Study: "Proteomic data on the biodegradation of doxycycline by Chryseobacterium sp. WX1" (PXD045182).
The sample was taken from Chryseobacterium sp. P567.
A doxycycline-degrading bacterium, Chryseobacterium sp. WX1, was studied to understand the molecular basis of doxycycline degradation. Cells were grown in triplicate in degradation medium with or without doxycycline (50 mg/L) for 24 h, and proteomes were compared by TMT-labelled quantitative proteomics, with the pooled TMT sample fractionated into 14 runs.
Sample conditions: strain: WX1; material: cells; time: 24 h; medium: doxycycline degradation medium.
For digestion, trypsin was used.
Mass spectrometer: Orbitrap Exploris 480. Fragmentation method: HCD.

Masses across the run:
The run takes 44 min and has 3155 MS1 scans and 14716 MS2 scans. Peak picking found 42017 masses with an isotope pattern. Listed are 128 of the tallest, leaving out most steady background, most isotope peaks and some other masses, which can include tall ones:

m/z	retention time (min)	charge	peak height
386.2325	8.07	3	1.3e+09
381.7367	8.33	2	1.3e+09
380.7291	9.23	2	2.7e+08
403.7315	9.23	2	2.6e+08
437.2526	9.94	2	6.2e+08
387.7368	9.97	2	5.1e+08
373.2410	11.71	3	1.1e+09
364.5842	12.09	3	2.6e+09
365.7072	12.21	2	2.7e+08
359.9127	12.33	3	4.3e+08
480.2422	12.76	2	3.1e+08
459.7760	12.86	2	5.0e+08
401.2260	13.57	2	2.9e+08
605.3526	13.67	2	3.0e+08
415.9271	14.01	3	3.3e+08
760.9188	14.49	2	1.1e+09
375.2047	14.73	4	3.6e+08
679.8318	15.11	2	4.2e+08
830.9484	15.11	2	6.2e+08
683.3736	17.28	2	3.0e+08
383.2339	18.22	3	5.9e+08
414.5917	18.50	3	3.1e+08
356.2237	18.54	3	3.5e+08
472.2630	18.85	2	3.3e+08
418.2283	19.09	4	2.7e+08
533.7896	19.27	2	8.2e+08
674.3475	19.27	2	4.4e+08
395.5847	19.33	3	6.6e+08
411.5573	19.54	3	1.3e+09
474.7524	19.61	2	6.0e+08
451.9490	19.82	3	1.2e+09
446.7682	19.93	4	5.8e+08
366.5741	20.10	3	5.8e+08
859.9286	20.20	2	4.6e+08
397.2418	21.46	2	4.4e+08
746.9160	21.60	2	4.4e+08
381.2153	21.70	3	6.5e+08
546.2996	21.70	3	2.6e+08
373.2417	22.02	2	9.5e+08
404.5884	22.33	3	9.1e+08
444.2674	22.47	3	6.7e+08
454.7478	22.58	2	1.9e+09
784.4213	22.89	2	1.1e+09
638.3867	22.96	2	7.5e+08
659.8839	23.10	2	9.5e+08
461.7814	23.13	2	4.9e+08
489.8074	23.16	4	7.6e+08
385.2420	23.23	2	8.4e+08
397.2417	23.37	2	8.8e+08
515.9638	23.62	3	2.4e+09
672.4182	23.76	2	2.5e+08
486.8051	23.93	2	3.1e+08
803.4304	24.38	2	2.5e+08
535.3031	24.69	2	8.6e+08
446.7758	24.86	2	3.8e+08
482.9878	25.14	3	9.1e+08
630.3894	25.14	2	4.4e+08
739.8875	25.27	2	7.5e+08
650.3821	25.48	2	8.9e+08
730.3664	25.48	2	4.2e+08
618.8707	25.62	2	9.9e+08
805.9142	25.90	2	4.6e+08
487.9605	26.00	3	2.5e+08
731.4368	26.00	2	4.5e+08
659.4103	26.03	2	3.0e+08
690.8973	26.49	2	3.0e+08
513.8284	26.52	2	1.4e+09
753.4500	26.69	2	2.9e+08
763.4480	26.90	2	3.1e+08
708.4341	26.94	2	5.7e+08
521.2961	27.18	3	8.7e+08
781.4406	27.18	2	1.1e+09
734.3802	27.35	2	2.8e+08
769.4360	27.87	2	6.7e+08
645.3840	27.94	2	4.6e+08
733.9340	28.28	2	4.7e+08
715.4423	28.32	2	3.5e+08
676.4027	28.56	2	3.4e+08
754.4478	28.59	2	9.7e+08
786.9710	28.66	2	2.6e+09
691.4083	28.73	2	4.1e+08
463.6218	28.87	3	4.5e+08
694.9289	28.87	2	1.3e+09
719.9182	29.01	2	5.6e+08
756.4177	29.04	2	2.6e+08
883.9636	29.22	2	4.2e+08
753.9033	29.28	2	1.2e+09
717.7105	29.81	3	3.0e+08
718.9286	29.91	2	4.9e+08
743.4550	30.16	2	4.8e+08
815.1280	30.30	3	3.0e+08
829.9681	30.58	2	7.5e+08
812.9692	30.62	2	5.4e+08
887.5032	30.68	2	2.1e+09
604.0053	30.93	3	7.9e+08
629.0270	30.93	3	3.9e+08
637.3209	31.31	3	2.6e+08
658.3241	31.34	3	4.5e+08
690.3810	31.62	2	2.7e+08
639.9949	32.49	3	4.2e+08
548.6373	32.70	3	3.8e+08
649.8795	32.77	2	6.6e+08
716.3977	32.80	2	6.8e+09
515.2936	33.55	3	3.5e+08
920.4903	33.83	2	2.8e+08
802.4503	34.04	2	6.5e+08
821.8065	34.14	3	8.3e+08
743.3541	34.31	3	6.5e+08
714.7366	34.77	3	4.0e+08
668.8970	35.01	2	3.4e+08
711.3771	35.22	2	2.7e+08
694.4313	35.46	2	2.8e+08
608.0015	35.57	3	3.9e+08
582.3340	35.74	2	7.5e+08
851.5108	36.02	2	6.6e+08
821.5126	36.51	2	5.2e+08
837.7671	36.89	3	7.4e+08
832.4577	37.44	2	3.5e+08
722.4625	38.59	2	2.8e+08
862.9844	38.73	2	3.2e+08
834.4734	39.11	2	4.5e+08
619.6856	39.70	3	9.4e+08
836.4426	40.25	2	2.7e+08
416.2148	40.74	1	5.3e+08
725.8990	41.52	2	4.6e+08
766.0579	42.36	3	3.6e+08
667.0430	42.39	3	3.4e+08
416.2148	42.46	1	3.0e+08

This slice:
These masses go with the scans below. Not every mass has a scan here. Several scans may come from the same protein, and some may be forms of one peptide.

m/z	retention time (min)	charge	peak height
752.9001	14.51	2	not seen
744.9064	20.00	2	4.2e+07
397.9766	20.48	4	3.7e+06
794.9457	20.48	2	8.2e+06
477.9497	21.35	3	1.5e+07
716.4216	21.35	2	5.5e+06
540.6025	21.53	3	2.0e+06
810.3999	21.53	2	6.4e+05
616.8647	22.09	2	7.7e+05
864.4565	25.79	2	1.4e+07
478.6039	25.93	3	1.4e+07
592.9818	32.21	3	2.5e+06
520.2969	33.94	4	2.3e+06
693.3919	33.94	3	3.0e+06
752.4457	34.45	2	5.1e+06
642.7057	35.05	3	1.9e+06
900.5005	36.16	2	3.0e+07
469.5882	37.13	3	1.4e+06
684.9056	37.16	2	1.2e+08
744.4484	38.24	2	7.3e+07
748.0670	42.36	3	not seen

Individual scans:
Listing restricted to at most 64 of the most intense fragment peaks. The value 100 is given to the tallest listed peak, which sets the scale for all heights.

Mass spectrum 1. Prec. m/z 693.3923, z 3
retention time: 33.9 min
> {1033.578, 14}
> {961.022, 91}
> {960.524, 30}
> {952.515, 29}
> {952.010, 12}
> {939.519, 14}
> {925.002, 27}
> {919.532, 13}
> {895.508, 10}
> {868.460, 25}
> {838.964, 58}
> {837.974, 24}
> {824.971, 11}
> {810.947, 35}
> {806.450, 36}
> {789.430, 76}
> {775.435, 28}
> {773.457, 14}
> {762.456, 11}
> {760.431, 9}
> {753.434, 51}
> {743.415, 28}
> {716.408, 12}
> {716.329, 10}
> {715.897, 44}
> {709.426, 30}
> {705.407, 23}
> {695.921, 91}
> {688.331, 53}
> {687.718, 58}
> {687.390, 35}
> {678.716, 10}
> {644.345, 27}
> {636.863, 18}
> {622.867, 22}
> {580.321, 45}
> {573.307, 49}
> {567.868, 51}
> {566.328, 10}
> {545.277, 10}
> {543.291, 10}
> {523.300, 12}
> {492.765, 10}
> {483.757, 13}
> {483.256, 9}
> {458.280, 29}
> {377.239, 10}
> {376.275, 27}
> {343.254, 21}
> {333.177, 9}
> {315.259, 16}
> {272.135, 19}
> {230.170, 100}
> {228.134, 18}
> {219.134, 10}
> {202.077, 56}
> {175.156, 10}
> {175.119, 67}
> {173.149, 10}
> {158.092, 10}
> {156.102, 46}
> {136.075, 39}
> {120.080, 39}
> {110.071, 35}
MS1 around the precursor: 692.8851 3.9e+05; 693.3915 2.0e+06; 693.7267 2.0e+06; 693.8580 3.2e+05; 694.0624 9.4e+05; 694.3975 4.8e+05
Proposed peptide: (tmt)-IDDDK(tmt)NITGFVINR
Match confidence: very strong, 99%
Peak annotations: Imm-F at 120.080, y1-NH3 at 158.092, y1 at 175.119, internal NI at 228.134, cleaved tag at 230.170, y2-NH3 at 272.135, a1 at 315.259, b1 at 343.254, b2 at 458.280, b5++ at 523.300, b3 at 573.307, b6++ at 580.321, b7++ at 636.863, b8++ at 687.390, precursor-NH3+++ at 687.718, b4 at 688.331, y10++ at 695.921, y6 at 705.407, b9++ at 715.897, y11++ at 753.434, b10++ at 789.430, y7 at 806.450, y12++ at 810.947, b11++ at 838.964, y13++ at 868.460, b12++ at 895.508, y8 at 919.532, y9 at 1033.578

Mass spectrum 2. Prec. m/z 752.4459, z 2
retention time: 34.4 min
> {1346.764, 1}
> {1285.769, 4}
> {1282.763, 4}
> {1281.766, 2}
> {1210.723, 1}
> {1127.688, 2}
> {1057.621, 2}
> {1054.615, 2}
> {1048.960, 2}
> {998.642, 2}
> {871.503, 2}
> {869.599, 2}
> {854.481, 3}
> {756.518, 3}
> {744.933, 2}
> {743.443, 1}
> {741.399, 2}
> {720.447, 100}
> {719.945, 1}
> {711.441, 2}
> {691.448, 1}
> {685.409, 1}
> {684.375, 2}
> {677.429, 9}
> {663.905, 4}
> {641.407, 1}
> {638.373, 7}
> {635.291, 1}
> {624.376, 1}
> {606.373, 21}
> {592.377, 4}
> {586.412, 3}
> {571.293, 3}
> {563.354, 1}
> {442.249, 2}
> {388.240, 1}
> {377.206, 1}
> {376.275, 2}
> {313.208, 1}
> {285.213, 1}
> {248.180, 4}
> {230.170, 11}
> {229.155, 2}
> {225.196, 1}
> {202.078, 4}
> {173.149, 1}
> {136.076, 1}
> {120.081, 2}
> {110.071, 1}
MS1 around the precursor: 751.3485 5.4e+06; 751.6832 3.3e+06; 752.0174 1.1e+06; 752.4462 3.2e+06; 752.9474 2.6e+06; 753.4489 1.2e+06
Proposed peptide: (tmt)-M(ox)EELGLK(tmt)PL
Match confidence: strong, 85%
Peak annotations: y2 at 229.155, cleaved tag at 230.170, b1 at 377.206, b2-CH4SO at 442.249, b3-CH4SO at 571.293, y3 at 586.412, b3 at 635.291, b7++ at 638.373, b4-CH4SO at 684.375, precursor-CH4SO++ at 720.447, b5-CH4SO at 741.399, precursor-H2O++ at 743.443, y5 at 756.518, b6-CH4SO at 854.481, y6 at 869.599, y7 at 998.642, y8 at 1127.688

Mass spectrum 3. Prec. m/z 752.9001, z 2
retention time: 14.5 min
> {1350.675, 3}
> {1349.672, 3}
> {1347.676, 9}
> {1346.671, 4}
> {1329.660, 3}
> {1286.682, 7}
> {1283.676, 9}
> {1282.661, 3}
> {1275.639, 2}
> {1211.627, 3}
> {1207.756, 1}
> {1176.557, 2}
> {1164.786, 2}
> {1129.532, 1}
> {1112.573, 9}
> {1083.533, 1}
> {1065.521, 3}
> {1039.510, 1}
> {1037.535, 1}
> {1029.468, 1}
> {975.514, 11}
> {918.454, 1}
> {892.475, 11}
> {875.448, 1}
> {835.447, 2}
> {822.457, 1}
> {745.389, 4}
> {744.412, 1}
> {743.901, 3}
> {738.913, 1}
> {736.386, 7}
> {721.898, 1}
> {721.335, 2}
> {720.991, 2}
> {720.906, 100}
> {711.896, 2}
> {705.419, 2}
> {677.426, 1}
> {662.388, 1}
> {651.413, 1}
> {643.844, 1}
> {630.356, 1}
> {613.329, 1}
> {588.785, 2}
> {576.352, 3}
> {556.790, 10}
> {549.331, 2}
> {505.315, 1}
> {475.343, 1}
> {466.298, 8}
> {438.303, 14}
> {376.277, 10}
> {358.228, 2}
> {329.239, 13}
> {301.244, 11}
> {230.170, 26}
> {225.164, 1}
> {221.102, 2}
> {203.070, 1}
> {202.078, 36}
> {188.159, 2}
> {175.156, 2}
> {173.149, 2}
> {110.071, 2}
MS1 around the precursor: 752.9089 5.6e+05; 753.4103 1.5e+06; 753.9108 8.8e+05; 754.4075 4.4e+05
Proposed peptide: (tmt)-VHM(ox)GVC(cam)AEK(tmt)
Match confidence: strong, 90%
Peak annotations: Imm-H at 110.071, cleaved tag at 230.170, a1 at 301.244, b1 at 329.239, y1 at 376.277, a2 at 438.303, b2 at 466.298, y2 at 505.315, b3-CH4SO at 549.331, y8-CH4SO++ at 556.790, y3 at 576.352, y8++ at 588.785, b3 at 613.329, b5-CH4SO at 705.419, precursor-CH4SO++ at 720.906, y4 at 736.386, precursor-H2O++ at 743.901, y5 at 835.447, y6-NH3 at 875.448, y6 at 892.475, y7-CH4SO at 975.514, y7 at 1039.510, y8-CH4SO at 1112.573, b8 at 1129.532, y8 at 1176.557

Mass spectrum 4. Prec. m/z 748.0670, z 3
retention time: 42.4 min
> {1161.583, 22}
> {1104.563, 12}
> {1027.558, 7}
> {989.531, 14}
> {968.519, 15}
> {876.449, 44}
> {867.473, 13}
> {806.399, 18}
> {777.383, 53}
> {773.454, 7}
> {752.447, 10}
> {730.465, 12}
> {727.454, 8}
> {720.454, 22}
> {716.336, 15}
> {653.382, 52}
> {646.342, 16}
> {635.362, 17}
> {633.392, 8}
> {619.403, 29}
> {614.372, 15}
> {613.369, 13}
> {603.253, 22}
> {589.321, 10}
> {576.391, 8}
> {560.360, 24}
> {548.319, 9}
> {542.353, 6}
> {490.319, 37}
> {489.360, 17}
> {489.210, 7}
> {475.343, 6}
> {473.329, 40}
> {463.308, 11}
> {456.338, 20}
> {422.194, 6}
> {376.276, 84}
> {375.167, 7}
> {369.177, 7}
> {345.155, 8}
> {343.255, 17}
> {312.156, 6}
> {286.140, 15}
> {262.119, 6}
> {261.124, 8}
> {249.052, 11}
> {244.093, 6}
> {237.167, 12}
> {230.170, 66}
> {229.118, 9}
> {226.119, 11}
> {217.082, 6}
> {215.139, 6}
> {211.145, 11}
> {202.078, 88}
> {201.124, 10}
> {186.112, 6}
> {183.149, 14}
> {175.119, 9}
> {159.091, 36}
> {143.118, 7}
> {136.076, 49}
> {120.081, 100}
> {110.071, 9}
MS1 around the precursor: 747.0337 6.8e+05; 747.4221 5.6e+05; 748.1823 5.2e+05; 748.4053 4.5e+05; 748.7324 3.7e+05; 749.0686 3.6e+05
Proposed peptide: (tmt)-MLDGMVLDGLTDVYNK(tmt)
Match confidence: very strong, 99%
Peak annotations: Imm-Y at 136.076, cleaved tag at 230.170, internal LDG at 286.140, y1 at 376.276, y2 at 490.319, b3 at 589.321, b4 at 646.342, y3 at 653.382, y4 at 752.447, b5 at 777.383, y5 at 867.473, b6 at 876.449, y6 at 968.519, b7 at 989.531, b8 at 1104.563, b9 at 1161.583

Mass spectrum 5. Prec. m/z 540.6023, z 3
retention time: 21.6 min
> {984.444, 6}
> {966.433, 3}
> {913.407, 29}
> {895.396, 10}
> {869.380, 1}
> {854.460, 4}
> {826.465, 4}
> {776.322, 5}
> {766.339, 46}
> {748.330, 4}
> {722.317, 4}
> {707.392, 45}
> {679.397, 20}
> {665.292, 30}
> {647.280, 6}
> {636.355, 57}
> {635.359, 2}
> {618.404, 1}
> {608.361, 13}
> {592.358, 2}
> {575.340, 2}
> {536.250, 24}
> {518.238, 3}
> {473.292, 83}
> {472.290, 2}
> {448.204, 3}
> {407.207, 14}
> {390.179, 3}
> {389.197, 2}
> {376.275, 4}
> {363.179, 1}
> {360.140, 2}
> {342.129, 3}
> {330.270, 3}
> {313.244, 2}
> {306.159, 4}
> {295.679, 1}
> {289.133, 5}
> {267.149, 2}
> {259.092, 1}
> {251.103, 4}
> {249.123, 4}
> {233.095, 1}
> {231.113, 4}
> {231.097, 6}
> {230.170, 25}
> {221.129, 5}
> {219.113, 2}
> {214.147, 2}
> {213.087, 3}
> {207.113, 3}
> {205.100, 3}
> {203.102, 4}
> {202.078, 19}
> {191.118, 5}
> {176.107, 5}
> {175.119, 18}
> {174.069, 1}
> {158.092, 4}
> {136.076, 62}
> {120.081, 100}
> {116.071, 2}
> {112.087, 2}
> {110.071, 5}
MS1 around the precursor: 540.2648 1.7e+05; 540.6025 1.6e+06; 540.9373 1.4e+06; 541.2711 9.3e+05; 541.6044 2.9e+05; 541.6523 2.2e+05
Proposed peptide: K(tmt)DYAFTEETMR
Match confidence: very strong, 98%
Peak annotations: Imm-R-NH3 at 112.087, Imm-F at 120.081, Imm-Y at 136.076, y1-NH3 at 158.092, y1 at 175.119, internal AF-CO at 191.118, internal TE-CO at 203.102, internal TM-CO at 205.100, internal TE-H2O at 213.087, internal AF at 219.113, internal FT-CO at 221.129, cleaved tag at 230.170, internal TE at 231.097, internal FT-H2O at 231.113, internal TM at 233.095, internal FT at 249.123, internal EE at 259.092, y2-NH3 at 289.133, y2 at 306.159, a1 at 330.270, internal TEE-H2O at 342.129, internal TEE at 360.140, y3-H2O at 389.197, y3-NH3 at 390.179, y3 at 407.207, y7-H2O++ at 448.204, b2 at 473.292, y4-H2O at 518.238, y4 at 536.250, a3 at 608.361, b3 at 636.355, y5-H2O at 647.280, y5 at 665.292, a4 at 679.397, b4 at 707.392, y6-H2O at 748.330, y6 at 766.339, a5 at 826.465, b5 at 854.460, y7-H2O at 895.396, y7 at 913.407, y8-H2O at 966.433, y8 at 984.444

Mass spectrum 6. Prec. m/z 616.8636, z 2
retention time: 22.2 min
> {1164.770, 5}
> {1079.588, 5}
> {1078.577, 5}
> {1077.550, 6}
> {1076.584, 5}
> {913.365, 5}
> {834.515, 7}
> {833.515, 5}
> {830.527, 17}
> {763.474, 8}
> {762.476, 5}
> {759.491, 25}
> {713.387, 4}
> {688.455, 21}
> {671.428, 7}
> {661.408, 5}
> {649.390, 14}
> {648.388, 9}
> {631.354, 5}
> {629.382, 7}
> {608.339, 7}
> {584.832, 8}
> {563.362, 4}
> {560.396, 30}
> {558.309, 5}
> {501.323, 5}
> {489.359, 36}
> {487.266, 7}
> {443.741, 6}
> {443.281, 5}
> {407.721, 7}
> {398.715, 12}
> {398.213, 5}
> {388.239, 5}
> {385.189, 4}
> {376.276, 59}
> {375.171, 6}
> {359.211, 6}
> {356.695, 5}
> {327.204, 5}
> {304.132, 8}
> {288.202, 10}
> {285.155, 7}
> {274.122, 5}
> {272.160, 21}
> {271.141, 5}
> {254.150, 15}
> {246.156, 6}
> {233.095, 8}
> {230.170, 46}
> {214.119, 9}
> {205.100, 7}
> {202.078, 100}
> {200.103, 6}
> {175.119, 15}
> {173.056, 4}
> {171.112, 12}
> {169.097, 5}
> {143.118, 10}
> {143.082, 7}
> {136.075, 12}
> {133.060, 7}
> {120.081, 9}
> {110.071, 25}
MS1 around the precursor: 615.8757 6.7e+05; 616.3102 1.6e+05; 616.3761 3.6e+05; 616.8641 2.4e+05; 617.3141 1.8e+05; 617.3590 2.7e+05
Proposed peptide: AVTMAAQAIK(tmt)
Match confidence: very strong, 99%
Peak annotations: a2 at 143.118, b2 at 171.112, cleaved tag at 230.170, b3-H2O at 254.150, internal AAQ at 271.141, b3 at 272.160, internal MAA at 274.122, internal TMA at 304.132, internal TMAA at 375.171, y1 at 376.276, b4-H2O at 385.189, y2 at 489.359, y3 at 560.396, y4-NH3 at 671.428, y4 at 688.455, y5 at 759.491, y6 at 830.527

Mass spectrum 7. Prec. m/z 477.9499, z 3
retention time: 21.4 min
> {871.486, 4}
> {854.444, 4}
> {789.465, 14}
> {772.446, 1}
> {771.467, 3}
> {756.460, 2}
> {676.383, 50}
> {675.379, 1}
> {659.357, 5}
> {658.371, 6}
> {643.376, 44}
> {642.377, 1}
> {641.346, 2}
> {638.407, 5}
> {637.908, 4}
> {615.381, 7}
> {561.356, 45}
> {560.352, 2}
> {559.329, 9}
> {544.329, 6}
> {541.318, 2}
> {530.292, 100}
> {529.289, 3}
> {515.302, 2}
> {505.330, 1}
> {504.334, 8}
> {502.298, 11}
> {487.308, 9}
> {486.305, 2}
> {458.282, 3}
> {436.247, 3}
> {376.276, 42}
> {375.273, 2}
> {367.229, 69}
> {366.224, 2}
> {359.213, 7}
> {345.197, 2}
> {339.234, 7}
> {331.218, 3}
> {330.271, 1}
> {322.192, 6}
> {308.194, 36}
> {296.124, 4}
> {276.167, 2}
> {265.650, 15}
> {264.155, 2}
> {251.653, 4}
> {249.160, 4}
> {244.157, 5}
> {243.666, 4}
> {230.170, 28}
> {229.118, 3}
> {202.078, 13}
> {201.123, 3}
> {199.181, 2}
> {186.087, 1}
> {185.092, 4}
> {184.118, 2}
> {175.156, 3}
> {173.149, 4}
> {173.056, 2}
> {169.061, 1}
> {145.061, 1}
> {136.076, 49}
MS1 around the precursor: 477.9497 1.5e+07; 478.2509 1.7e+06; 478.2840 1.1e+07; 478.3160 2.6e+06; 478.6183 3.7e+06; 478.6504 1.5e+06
Proposed peptide: (tmt)-HYIIN(deam)GQK(tmt)
Match confidence: very strong, 99%
Peak annotations: Imm-Y at 136.076, internal N(deam)G-CO at 145.061, internal N(deam)G at 173.056, b1++ at 184.118, internal GQ at 186.087, internal IN(deam)-CO at 201.123, internal IN(deam) at 229.118, cleaved tag at 230.170, y2-NH3++ at 244.157, b2++ at 265.650, b3++ at 322.192, a1 at 339.234, b1 at 367.229, y1 at 376.276, b5++ at 436.247, y2-NH3 at 487.308, a2 at 502.298, y2 at 504.334, b2 at 530.292, y3-NH3 at 544.329, y3 at 561.356, a3 at 615.381, b3 at 643.376, y4-H2O at 658.371, y4-NH3 at 659.357, y4 at 676.383, b4 at 756.460, y5-NH3 at 772.446, y5 at 789.465, b5 at 871.486

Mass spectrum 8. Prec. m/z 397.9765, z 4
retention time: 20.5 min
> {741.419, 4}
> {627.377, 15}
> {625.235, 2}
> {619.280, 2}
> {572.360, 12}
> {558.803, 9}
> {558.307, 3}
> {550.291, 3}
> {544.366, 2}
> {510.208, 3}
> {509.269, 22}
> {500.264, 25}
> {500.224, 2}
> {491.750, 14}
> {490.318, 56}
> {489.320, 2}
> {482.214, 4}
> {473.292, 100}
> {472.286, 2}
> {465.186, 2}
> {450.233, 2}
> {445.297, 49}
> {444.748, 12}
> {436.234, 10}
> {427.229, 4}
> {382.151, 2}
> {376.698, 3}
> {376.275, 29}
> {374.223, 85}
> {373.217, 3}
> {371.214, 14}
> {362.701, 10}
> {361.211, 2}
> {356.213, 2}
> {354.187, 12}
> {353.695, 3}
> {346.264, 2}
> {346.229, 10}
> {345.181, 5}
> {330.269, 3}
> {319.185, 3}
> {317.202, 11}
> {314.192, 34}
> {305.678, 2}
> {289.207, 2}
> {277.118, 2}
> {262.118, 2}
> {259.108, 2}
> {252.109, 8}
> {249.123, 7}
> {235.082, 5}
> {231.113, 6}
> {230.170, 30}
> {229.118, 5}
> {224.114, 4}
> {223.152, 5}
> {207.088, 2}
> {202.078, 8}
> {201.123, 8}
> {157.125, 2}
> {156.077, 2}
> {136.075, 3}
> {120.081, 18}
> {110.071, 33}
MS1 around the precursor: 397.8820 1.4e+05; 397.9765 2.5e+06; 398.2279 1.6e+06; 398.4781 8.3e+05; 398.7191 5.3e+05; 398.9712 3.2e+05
Proposed peptide: (tmt)-SGVVEFNHNK(tmt)
Match confidence: very strong, 99%
Peak annotations: Imm-H at 110.071, Imm-F at 120.081, internal VE-CO at 201.123, internal NH-CO at 224.114, internal VE at 229.118, cleaved tag at 230.170, internal EF-CO at 249.123, internal NH at 252.109, internal EF-H2O at 259.108, internal FN at 262.118, internal EF at 277.118, a1 at 289.207, y3-NH3++ at 305.678, y3++ at 314.192, b1 at 317.202, a2 at 346.229, b2-H2O at 356.213, y4-NH3++ at 362.701, y4++ at 371.214, b2 at 374.223, y1 at 376.275, y5-NH3++ at 436.234, y5++ at 444.748, a3 at 445.297, b3 at 473.292, y2 at 490.318, y6-H2O++ at 500.264, y6++ at 509.269, a4 at 544.366, b8++ at 550.291, y7++ at 558.803, b4 at 572.360, y3 at 627.377, y4 at 741.419

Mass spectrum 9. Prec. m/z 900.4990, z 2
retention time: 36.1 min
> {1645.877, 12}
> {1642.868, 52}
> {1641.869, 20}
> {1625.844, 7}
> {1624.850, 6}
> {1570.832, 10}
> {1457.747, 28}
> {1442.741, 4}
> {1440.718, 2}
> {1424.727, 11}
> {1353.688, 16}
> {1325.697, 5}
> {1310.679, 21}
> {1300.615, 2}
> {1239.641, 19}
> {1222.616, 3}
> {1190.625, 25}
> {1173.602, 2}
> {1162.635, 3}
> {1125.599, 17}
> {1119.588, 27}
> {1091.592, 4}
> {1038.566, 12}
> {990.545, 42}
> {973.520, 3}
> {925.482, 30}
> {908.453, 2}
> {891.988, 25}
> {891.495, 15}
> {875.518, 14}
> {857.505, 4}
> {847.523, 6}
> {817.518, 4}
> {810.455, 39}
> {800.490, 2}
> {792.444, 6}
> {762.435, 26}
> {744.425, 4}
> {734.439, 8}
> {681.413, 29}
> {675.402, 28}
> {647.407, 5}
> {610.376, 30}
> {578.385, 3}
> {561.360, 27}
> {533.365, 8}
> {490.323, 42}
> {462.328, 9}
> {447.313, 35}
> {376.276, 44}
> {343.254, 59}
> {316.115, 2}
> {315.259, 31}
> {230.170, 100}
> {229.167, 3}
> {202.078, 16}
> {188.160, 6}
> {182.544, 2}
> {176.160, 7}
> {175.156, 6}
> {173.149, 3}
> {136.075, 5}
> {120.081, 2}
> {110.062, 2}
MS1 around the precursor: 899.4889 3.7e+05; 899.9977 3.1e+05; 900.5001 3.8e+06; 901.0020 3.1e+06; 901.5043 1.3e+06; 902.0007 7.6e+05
Proposed peptide: (tmt)-LFANSIDEAYAK(tmt)
Match confidence: very strong, 99%
Peak annotations: Imm-F at 120.081, Imm-Y at 136.075, cleaved tag at 230.170, a1 at 315.259, internal DEA at 316.115, b1 at 343.254, y1 at 376.276, y2 at 447.313, a2 at 462.328, b2 at 490.323, a3 at 533.365, b3 at 561.360, y3 at 610.376, a4 at 647.407, b4 at 675.402, y4 at 681.413, a5 at 734.439, b5-H2O at 744.425, b5 at 762.435, y5-H2O at 792.444, y5 at 810.455, a6 at 847.523, b6-H2O at 857.505, b6 at 875.518, precursor-H2O++ at 891.495, precursor-NH3++ at 891.988, y6-NH3 at 908.453, y6 at 925.482, b7-NH3 at 973.520, b7 at 990.545, y7 at 1038.566, a8 at 1091.592, b8 at 1119.588, y8 at 1125.599, a9 at 1162.635, b9-NH3 at 1173.602, b9 at 1190.625, y9-NH3 at 1222.616, y9 at 1239.641, y10 at 1310.679, a10 at 1325.697, b10 at 1353.688, b11 at 1424.727, y11-NH3 at 1440.718, y11 at 1457.747

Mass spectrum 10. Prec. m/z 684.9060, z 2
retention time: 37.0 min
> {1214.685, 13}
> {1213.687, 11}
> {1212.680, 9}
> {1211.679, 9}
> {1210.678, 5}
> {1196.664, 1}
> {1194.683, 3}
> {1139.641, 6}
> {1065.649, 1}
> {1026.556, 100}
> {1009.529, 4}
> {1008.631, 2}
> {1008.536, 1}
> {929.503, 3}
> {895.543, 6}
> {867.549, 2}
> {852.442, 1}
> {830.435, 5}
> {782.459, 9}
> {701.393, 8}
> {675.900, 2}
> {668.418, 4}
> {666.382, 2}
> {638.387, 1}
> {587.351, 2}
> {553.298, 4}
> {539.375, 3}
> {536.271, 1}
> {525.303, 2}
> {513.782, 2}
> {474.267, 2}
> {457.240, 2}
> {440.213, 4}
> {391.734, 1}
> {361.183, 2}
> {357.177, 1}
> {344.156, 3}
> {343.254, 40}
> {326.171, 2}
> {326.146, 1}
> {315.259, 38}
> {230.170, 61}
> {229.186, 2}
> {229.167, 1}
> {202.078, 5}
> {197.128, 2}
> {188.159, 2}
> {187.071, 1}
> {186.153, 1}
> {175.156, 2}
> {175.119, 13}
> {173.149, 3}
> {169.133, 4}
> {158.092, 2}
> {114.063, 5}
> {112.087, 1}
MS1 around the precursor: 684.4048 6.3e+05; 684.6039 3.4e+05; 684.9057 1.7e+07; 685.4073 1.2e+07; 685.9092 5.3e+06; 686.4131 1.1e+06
Proposed peptide: (tmt)-IPVENLLGER
Match confidence: very strong, 99%
Peak annotations: Imm-R-NH3 at 112.087, y1-NH3 at 158.092, internal PV-CO at 169.133, y1 at 175.119, internal GE at 187.071, internal PV at 197.128, cleaved tag at 230.170, a1 at 315.259, internal PVE at 326.171, b1 at 343.254, y3-NH3 at 344.156, internal ENL at 357.177, y3 at 361.183, internal PVEN at 440.213, y4-NH3 at 457.240, y4 at 474.267, y9++ at 513.782, b3 at 539.375, internal PVENL at 553.298, y5 at 587.351, internal PVENLL at 666.382, b4 at 668.418, precursor-H2O++ at 675.900, y6 at 701.393, b5 at 782.459, y7 at 830.435, a6 at 867.549, b6 at 895.543, y8 at 929.503, b7 at 1008.631, y9-NH3 at 1009.529, y9 at 1026.556, b8 at 1065.649, b9 at 1194.683

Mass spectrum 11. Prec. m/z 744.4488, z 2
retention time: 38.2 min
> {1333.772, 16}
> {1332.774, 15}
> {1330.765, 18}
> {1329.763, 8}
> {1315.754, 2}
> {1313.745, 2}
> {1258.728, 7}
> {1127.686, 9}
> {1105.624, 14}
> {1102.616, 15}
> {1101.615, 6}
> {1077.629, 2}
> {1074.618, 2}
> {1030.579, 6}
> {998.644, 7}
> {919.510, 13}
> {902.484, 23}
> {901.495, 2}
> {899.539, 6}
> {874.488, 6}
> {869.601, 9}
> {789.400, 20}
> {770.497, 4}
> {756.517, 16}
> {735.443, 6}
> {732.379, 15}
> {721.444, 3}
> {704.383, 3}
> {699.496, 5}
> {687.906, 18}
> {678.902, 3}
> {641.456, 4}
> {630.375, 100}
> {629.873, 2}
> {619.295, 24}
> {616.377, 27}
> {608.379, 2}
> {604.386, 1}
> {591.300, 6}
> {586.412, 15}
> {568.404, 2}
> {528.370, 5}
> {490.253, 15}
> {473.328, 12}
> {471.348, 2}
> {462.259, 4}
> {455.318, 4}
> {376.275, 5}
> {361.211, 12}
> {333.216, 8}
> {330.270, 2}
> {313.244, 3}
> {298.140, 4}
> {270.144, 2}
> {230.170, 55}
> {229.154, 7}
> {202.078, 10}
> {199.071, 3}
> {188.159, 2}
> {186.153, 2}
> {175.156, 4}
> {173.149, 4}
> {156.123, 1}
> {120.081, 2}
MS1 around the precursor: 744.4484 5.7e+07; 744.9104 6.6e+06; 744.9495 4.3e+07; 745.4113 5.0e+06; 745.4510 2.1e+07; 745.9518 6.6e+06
Against scan 2, this peptide measures about 15.99 Da lighter. The peaks in common include that scan's y2, y3, y5, y6, y7 and y8. Shifted by that mass, divided by the ion's charge: scan 2's b1 to 361.211, b3 to 619.295, b7++ to 630.375.
Proposed peptide: (tmt)-MEELGLK(tmt)PL
Match confidence: very strong, 99%
Peak annotations: y2 at 229.154, cleaved tag at 230.170, a1 at 333.216, b1 at 361.211, internal K(tmt)P at 455.318, a2 at 462.259, internal LK(tmt) at 471.348, b2 at 490.253, internal GLK(tmt) at 528.370, y3-H2O at 568.404, y3 at 586.412, a3 at 591.300, b3 at 619.295, b7++ at 630.375, internal LGLK(tmt) at 641.456, b8++ at 678.902, y4 at 699.496, a4 at 704.383, b4 at 732.379, precursor-H2O++ at 735.443, y5 at 756.517, b5 at 789.400, y6 at 869.601, a6 at 874.488, b6 at 902.484, y7 at 998.644, y8 at 1127.686

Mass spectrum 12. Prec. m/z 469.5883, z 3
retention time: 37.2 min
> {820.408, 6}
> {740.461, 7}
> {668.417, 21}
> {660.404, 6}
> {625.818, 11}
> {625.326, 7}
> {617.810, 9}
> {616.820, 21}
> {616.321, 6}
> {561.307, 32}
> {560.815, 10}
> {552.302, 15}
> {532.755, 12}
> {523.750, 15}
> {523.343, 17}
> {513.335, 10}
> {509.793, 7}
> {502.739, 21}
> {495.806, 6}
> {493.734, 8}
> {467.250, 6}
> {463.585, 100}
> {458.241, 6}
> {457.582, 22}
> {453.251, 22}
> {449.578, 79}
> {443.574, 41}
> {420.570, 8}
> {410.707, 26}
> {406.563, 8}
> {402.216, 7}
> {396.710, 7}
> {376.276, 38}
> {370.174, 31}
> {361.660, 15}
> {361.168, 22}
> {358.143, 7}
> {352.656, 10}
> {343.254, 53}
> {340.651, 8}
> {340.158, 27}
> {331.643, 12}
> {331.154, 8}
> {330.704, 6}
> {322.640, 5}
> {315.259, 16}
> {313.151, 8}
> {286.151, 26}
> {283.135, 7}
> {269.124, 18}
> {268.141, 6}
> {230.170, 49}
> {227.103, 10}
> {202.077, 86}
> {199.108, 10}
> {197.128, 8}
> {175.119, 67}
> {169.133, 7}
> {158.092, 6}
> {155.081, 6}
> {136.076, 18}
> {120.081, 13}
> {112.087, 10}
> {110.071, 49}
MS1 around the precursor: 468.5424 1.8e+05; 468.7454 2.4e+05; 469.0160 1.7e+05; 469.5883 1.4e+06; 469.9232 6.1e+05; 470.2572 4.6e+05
Proposed peptide: no peptide assigned

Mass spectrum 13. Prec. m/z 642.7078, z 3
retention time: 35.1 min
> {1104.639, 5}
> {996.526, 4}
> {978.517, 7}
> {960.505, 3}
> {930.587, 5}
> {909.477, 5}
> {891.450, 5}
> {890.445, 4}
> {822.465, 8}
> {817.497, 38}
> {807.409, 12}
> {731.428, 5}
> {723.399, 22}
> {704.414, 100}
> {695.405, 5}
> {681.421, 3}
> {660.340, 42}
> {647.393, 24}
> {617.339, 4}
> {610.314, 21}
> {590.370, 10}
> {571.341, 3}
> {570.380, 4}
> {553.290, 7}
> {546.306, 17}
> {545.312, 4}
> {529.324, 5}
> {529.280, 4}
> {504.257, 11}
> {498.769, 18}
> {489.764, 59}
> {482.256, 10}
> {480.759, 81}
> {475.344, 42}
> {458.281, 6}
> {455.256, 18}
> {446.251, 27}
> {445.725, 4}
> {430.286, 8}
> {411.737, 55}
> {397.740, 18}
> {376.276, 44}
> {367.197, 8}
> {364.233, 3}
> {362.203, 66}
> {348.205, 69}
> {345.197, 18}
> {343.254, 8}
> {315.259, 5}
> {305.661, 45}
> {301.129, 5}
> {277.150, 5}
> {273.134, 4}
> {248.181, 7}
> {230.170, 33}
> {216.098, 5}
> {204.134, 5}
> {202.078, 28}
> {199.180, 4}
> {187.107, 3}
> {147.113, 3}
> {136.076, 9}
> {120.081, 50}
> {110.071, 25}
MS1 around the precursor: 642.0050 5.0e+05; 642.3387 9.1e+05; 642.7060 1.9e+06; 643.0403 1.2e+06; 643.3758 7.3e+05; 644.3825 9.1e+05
Proposed peptide: (tmt)-N(deam)HAGIVSSLIGGDVK(tmt)
Match confidence: very strong, 99%
Peak annotations: Imm-H at 110.071, internal VS at 187.107, cleaved tag at 230.170, b3++ at 277.150, b4++ at 305.661, b1 at 345.197, b5++ at 362.203, y1 at 376.276, b6++ at 411.737, b7-H2O++ at 446.251, b7++ at 455.256, y2 at 475.344, b2 at 482.256, b8-H2O++ at 489.764, b8++ at 498.769, b9-H2O++ at 546.306, b3 at 553.290, y3 at 590.370, b4 at 610.314, y4 at 647.393, a5 at 695.405, y5 at 704.414, b5 at 723.399, y6 at 817.497, b6 at 822.465, y7 at 930.587, b8-H2O at 978.517, b8 at 996.526, y9 at 1104.639

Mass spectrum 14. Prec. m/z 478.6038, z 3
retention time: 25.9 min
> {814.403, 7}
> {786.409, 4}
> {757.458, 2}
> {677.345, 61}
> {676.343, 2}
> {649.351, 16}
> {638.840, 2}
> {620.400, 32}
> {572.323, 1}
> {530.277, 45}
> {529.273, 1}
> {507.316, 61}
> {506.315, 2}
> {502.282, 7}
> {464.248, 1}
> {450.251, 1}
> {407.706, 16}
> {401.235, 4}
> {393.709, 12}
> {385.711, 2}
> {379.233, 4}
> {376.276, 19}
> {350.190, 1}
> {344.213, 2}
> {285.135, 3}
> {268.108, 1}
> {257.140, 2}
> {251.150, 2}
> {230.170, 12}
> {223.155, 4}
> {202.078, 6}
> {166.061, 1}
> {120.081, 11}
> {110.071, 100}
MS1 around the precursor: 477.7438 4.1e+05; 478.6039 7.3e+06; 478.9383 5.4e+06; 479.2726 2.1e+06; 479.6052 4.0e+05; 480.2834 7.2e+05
Proposed peptide: (tmt)-NGEFHIMK(tmt)
Match confidence: very strong, 99%
Peak annotations: Imm-H at 110.071, Imm-F at 120.081, internal HI-CO at 223.155, cleaved tag at 230.170, internal HI at 251.150, internal FH-CO at 257.140, internal FH at 285.135, b1 at 344.213, y1 at 376.276, y4++ at 379.233, b2 at 401.235, b5++ at 407.706, b6++ at 464.248, a3 at 502.282, y2 at 507.316, b3 at 530.277, y3 at 620.400, a4 at 649.351, b4 at 677.345, y4 at 757.458, a5 at 786.409, b5 at 814.403

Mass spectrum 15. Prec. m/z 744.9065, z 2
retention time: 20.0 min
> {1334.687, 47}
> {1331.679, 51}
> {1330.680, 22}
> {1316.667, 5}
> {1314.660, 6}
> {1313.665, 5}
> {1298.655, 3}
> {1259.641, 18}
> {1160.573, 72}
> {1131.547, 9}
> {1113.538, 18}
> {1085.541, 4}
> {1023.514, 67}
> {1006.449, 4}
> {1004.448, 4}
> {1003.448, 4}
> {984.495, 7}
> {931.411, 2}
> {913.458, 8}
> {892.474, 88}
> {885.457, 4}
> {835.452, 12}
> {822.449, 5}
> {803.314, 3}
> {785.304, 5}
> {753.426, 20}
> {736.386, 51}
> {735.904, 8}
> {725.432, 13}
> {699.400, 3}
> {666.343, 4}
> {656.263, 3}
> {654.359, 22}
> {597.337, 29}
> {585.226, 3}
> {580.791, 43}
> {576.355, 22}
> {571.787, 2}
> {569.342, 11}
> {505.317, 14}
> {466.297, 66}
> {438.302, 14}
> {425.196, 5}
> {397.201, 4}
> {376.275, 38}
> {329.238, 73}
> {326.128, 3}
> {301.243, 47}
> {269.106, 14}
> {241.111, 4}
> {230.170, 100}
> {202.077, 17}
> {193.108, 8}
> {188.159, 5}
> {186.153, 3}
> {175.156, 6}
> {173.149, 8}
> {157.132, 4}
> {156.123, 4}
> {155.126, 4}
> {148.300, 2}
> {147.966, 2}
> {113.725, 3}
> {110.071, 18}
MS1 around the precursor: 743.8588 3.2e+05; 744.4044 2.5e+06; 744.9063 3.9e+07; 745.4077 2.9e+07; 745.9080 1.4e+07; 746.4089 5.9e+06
Against scan 3, this peptide measures about 15.99 Da lighter. Recurring here: scan 3's b1, b2, y1, y2, y3, y4, y5 and y6. Shifted by that mass, divided by the ion's charge: that scan's b3 to 597.337, b8 to 1113.538, y7 to 1023.514, y8 to 1160.573, y8++ to 580.791.
Proposed peptide: (tmt)-VHMGVC(cam)AEK(tmt)
Match confidence: very strong, 99%
Peak annotations: Imm-H at 110.071, cleaved tag at 230.170, internal HM-CO at 241.111, internal HM at 269.106, a1 at 301.243, internal HMG at 326.128, b1 at 329.238, y1 at 376.275, internal HMGV at 425.196, a2 at 438.302, b2 at 466.297, y2 at 505.317, a3 at 569.342, y8-H2O++ at 571.787, y3 at 576.355, y8++ at 580.791, b3 at 597.337, b4 at 654.359, a5 at 725.432, precursor-H2O++ at 735.904, y4 at 736.386, b5 at 753.426, y5 at 835.452, a6 at 885.457, y6 at 892.474, b6 at 913.458, b7 at 984.495, y7 at 1023.514, a8 at 1085.541, b8 at 1113.538, y8 at 1160.573

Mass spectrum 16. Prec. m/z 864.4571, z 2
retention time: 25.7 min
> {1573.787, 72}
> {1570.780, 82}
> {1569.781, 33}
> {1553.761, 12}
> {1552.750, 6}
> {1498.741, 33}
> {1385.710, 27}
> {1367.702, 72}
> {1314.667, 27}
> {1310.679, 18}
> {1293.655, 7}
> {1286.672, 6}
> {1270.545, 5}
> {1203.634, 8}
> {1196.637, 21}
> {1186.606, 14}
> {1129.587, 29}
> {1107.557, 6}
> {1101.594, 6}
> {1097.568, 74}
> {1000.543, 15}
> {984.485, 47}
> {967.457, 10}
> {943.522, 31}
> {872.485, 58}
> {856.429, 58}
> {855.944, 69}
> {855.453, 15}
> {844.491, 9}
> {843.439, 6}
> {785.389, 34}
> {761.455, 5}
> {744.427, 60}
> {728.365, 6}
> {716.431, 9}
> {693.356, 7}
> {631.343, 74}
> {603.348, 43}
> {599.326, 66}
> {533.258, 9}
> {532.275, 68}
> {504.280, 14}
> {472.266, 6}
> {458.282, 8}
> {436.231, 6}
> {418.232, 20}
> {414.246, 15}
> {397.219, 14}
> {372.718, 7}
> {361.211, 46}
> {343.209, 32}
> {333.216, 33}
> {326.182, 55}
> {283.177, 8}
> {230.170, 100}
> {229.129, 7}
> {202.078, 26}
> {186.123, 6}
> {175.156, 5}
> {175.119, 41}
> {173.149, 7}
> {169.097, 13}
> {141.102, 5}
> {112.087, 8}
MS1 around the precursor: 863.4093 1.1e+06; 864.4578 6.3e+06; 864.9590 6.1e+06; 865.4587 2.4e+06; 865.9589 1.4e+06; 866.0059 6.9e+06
Proposed peptide: (tmt)-MGNVLQAGEGQAPAR
Match confidence: very strong, 99%
Peak annotations: Imm-R-NH3 at 112.087, internal AP-CO at 141.102, internal AP at 169.097, y1 at 175.119, y2-NH3 at 229.129, cleaved tag at 230.170, y3-NH3 at 326.182, a1 at 333.216, y3 at 343.209, b1 at 361.211, y4-NH3 at 397.219, y4 at 414.246, b2 at 418.232, a3 at 504.280, b3 at 532.275, y6 at 599.326, a4 at 603.348, b4 at 631.343, a5 at 716.431, y7 at 728.365, b5 at 744.427, y8 at 785.389, a6 at 844.491, precursor-H2O++ at 855.453, precursor-NH3++ at 855.944, y9 at 856.429, b6 at 872.485, b7 at 943.522, y10-NH3 at 967.457, y10 at 984.485, b8 at 1000.543, y11 at 1097.568, a9 at 1101.594, b9 at 1129.587, b10 at 1186.606, y12 at 1196.637, a11 at 1286.672, y13-NH3 at 1293.655, y13 at 1310.679, b11 at 1314.667, y14 at 1367.702, b12 at 1385.710

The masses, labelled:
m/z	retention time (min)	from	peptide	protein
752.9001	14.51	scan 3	(tmt)-VHM(ox)GVC(cam)AEK(tmt)	acetyl-CoA C-acetyltransferase (A0A411DIA1)
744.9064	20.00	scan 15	(tmt)-VHMGVC(cam)AEK(tmt)	acetyl-CoA C-acetyltransferase (A0A411DIA1)
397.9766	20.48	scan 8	(tmt)-SGVVEFNHNK(tmt)	F0F1 ATP synthase subunit epsilon (A0A411DN04)
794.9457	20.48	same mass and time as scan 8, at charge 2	(tmt)-SGVVEFNHNK(tmt)	F0F1 ATP synthase subunit epsilon (A0A411DN04)
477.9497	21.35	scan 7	(tmt)-HYIIN(deam)GQK(tmt)	Acyl-CoA dehydrogenase (A0A411DTL8)
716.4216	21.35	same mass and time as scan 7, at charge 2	(tmt)-HYIIN(deam)GQK(tmt)	Acyl-CoA dehydrogenase (A0A411DTL8)
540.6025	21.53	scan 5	K(tmt)DYAFTEETMR	Acyl-CoA dehydrogenase (A0A411DTL8)
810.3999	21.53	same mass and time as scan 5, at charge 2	K(tmt)DYAFTEETMR	Acyl-CoA dehydrogenase (A0A411DTL8)
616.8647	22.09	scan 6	AVTMAAQAIK(tmt)	acetyl-CoA C-acetyltransferase (A0A411DIA1)
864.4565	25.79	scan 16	(tmt)-MGNVLQAGEGQAPAR	acetyl-CoA C-acetyltransferase (A0A411DIA1)
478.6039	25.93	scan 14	(tmt)-NGEFHIMK(tmt)	F0F1 ATP synthase subunit epsilon (A0A411DN04)
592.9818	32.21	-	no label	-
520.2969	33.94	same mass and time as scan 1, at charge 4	(tmt)-IDDDK(tmt)NITGFVINR	Acyl-CoA dehydrogenase (A0A411DTL8)
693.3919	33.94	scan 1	(tmt)-IDDDK(tmt)NITGFVINR	Acyl-CoA dehydrogenase (A0A411DTL8)
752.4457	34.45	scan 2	(tmt)-M(ox)EELGLK(tmt)PL	acetyl-CoA C-acetyltransferase (A0A411DIA1)
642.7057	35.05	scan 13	(tmt)-N(deam)HAGIVSSLIGGDVK(tmt)	F0F1 ATP synthase subunit epsilon (A0A411DN04)
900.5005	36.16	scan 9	(tmt)-LFANSIDEAYAK(tmt)	F0F1 ATP synthase subunit epsilon (A0A411DN04)
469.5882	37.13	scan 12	no label	-
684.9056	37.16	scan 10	(tmt)-IPVENLLGER	Acyl-CoA dehydrogenase (A0A411DTL8)
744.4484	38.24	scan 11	(tmt)-MEELGLK(tmt)PL	acetyl-CoA C-acetyltransferase (A0A411DIA1)
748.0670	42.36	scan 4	(tmt)-MLDGMVLDGLTDVYNK(tmt)	acetyl-CoA C-acetyltransferase (A0A411DIA1)

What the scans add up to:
- Scans 1, 5, 7 and 10: 4 peptides of Acyl-CoA dehydrogenase (EU348_21935, A0A411DTL8, Chryseobacterium indologenes). These scans cover residues 54-64, 170-177, 195-208 and 243-252 of its 591 residues.
- Scans 2, 3, 4, 6, 11, 15 and 16: 5 peptides of acetyl-CoA C-acetyltransferase (EU348_02640, A0A411DIA1, Chryseobacterium indologenes). These scans cover residues 53-67, 94-103, 138-162 and 264-272 of its 392 residues.
- Scans 8, 9, 13 and 14: 4 peptides of F0F1 ATP synthase subunit epsilon (EU348_11315, A0A411DN04, Chryseobacterium indologenes). These scans cover residues 26-60 and 78-87 of its 93 residues.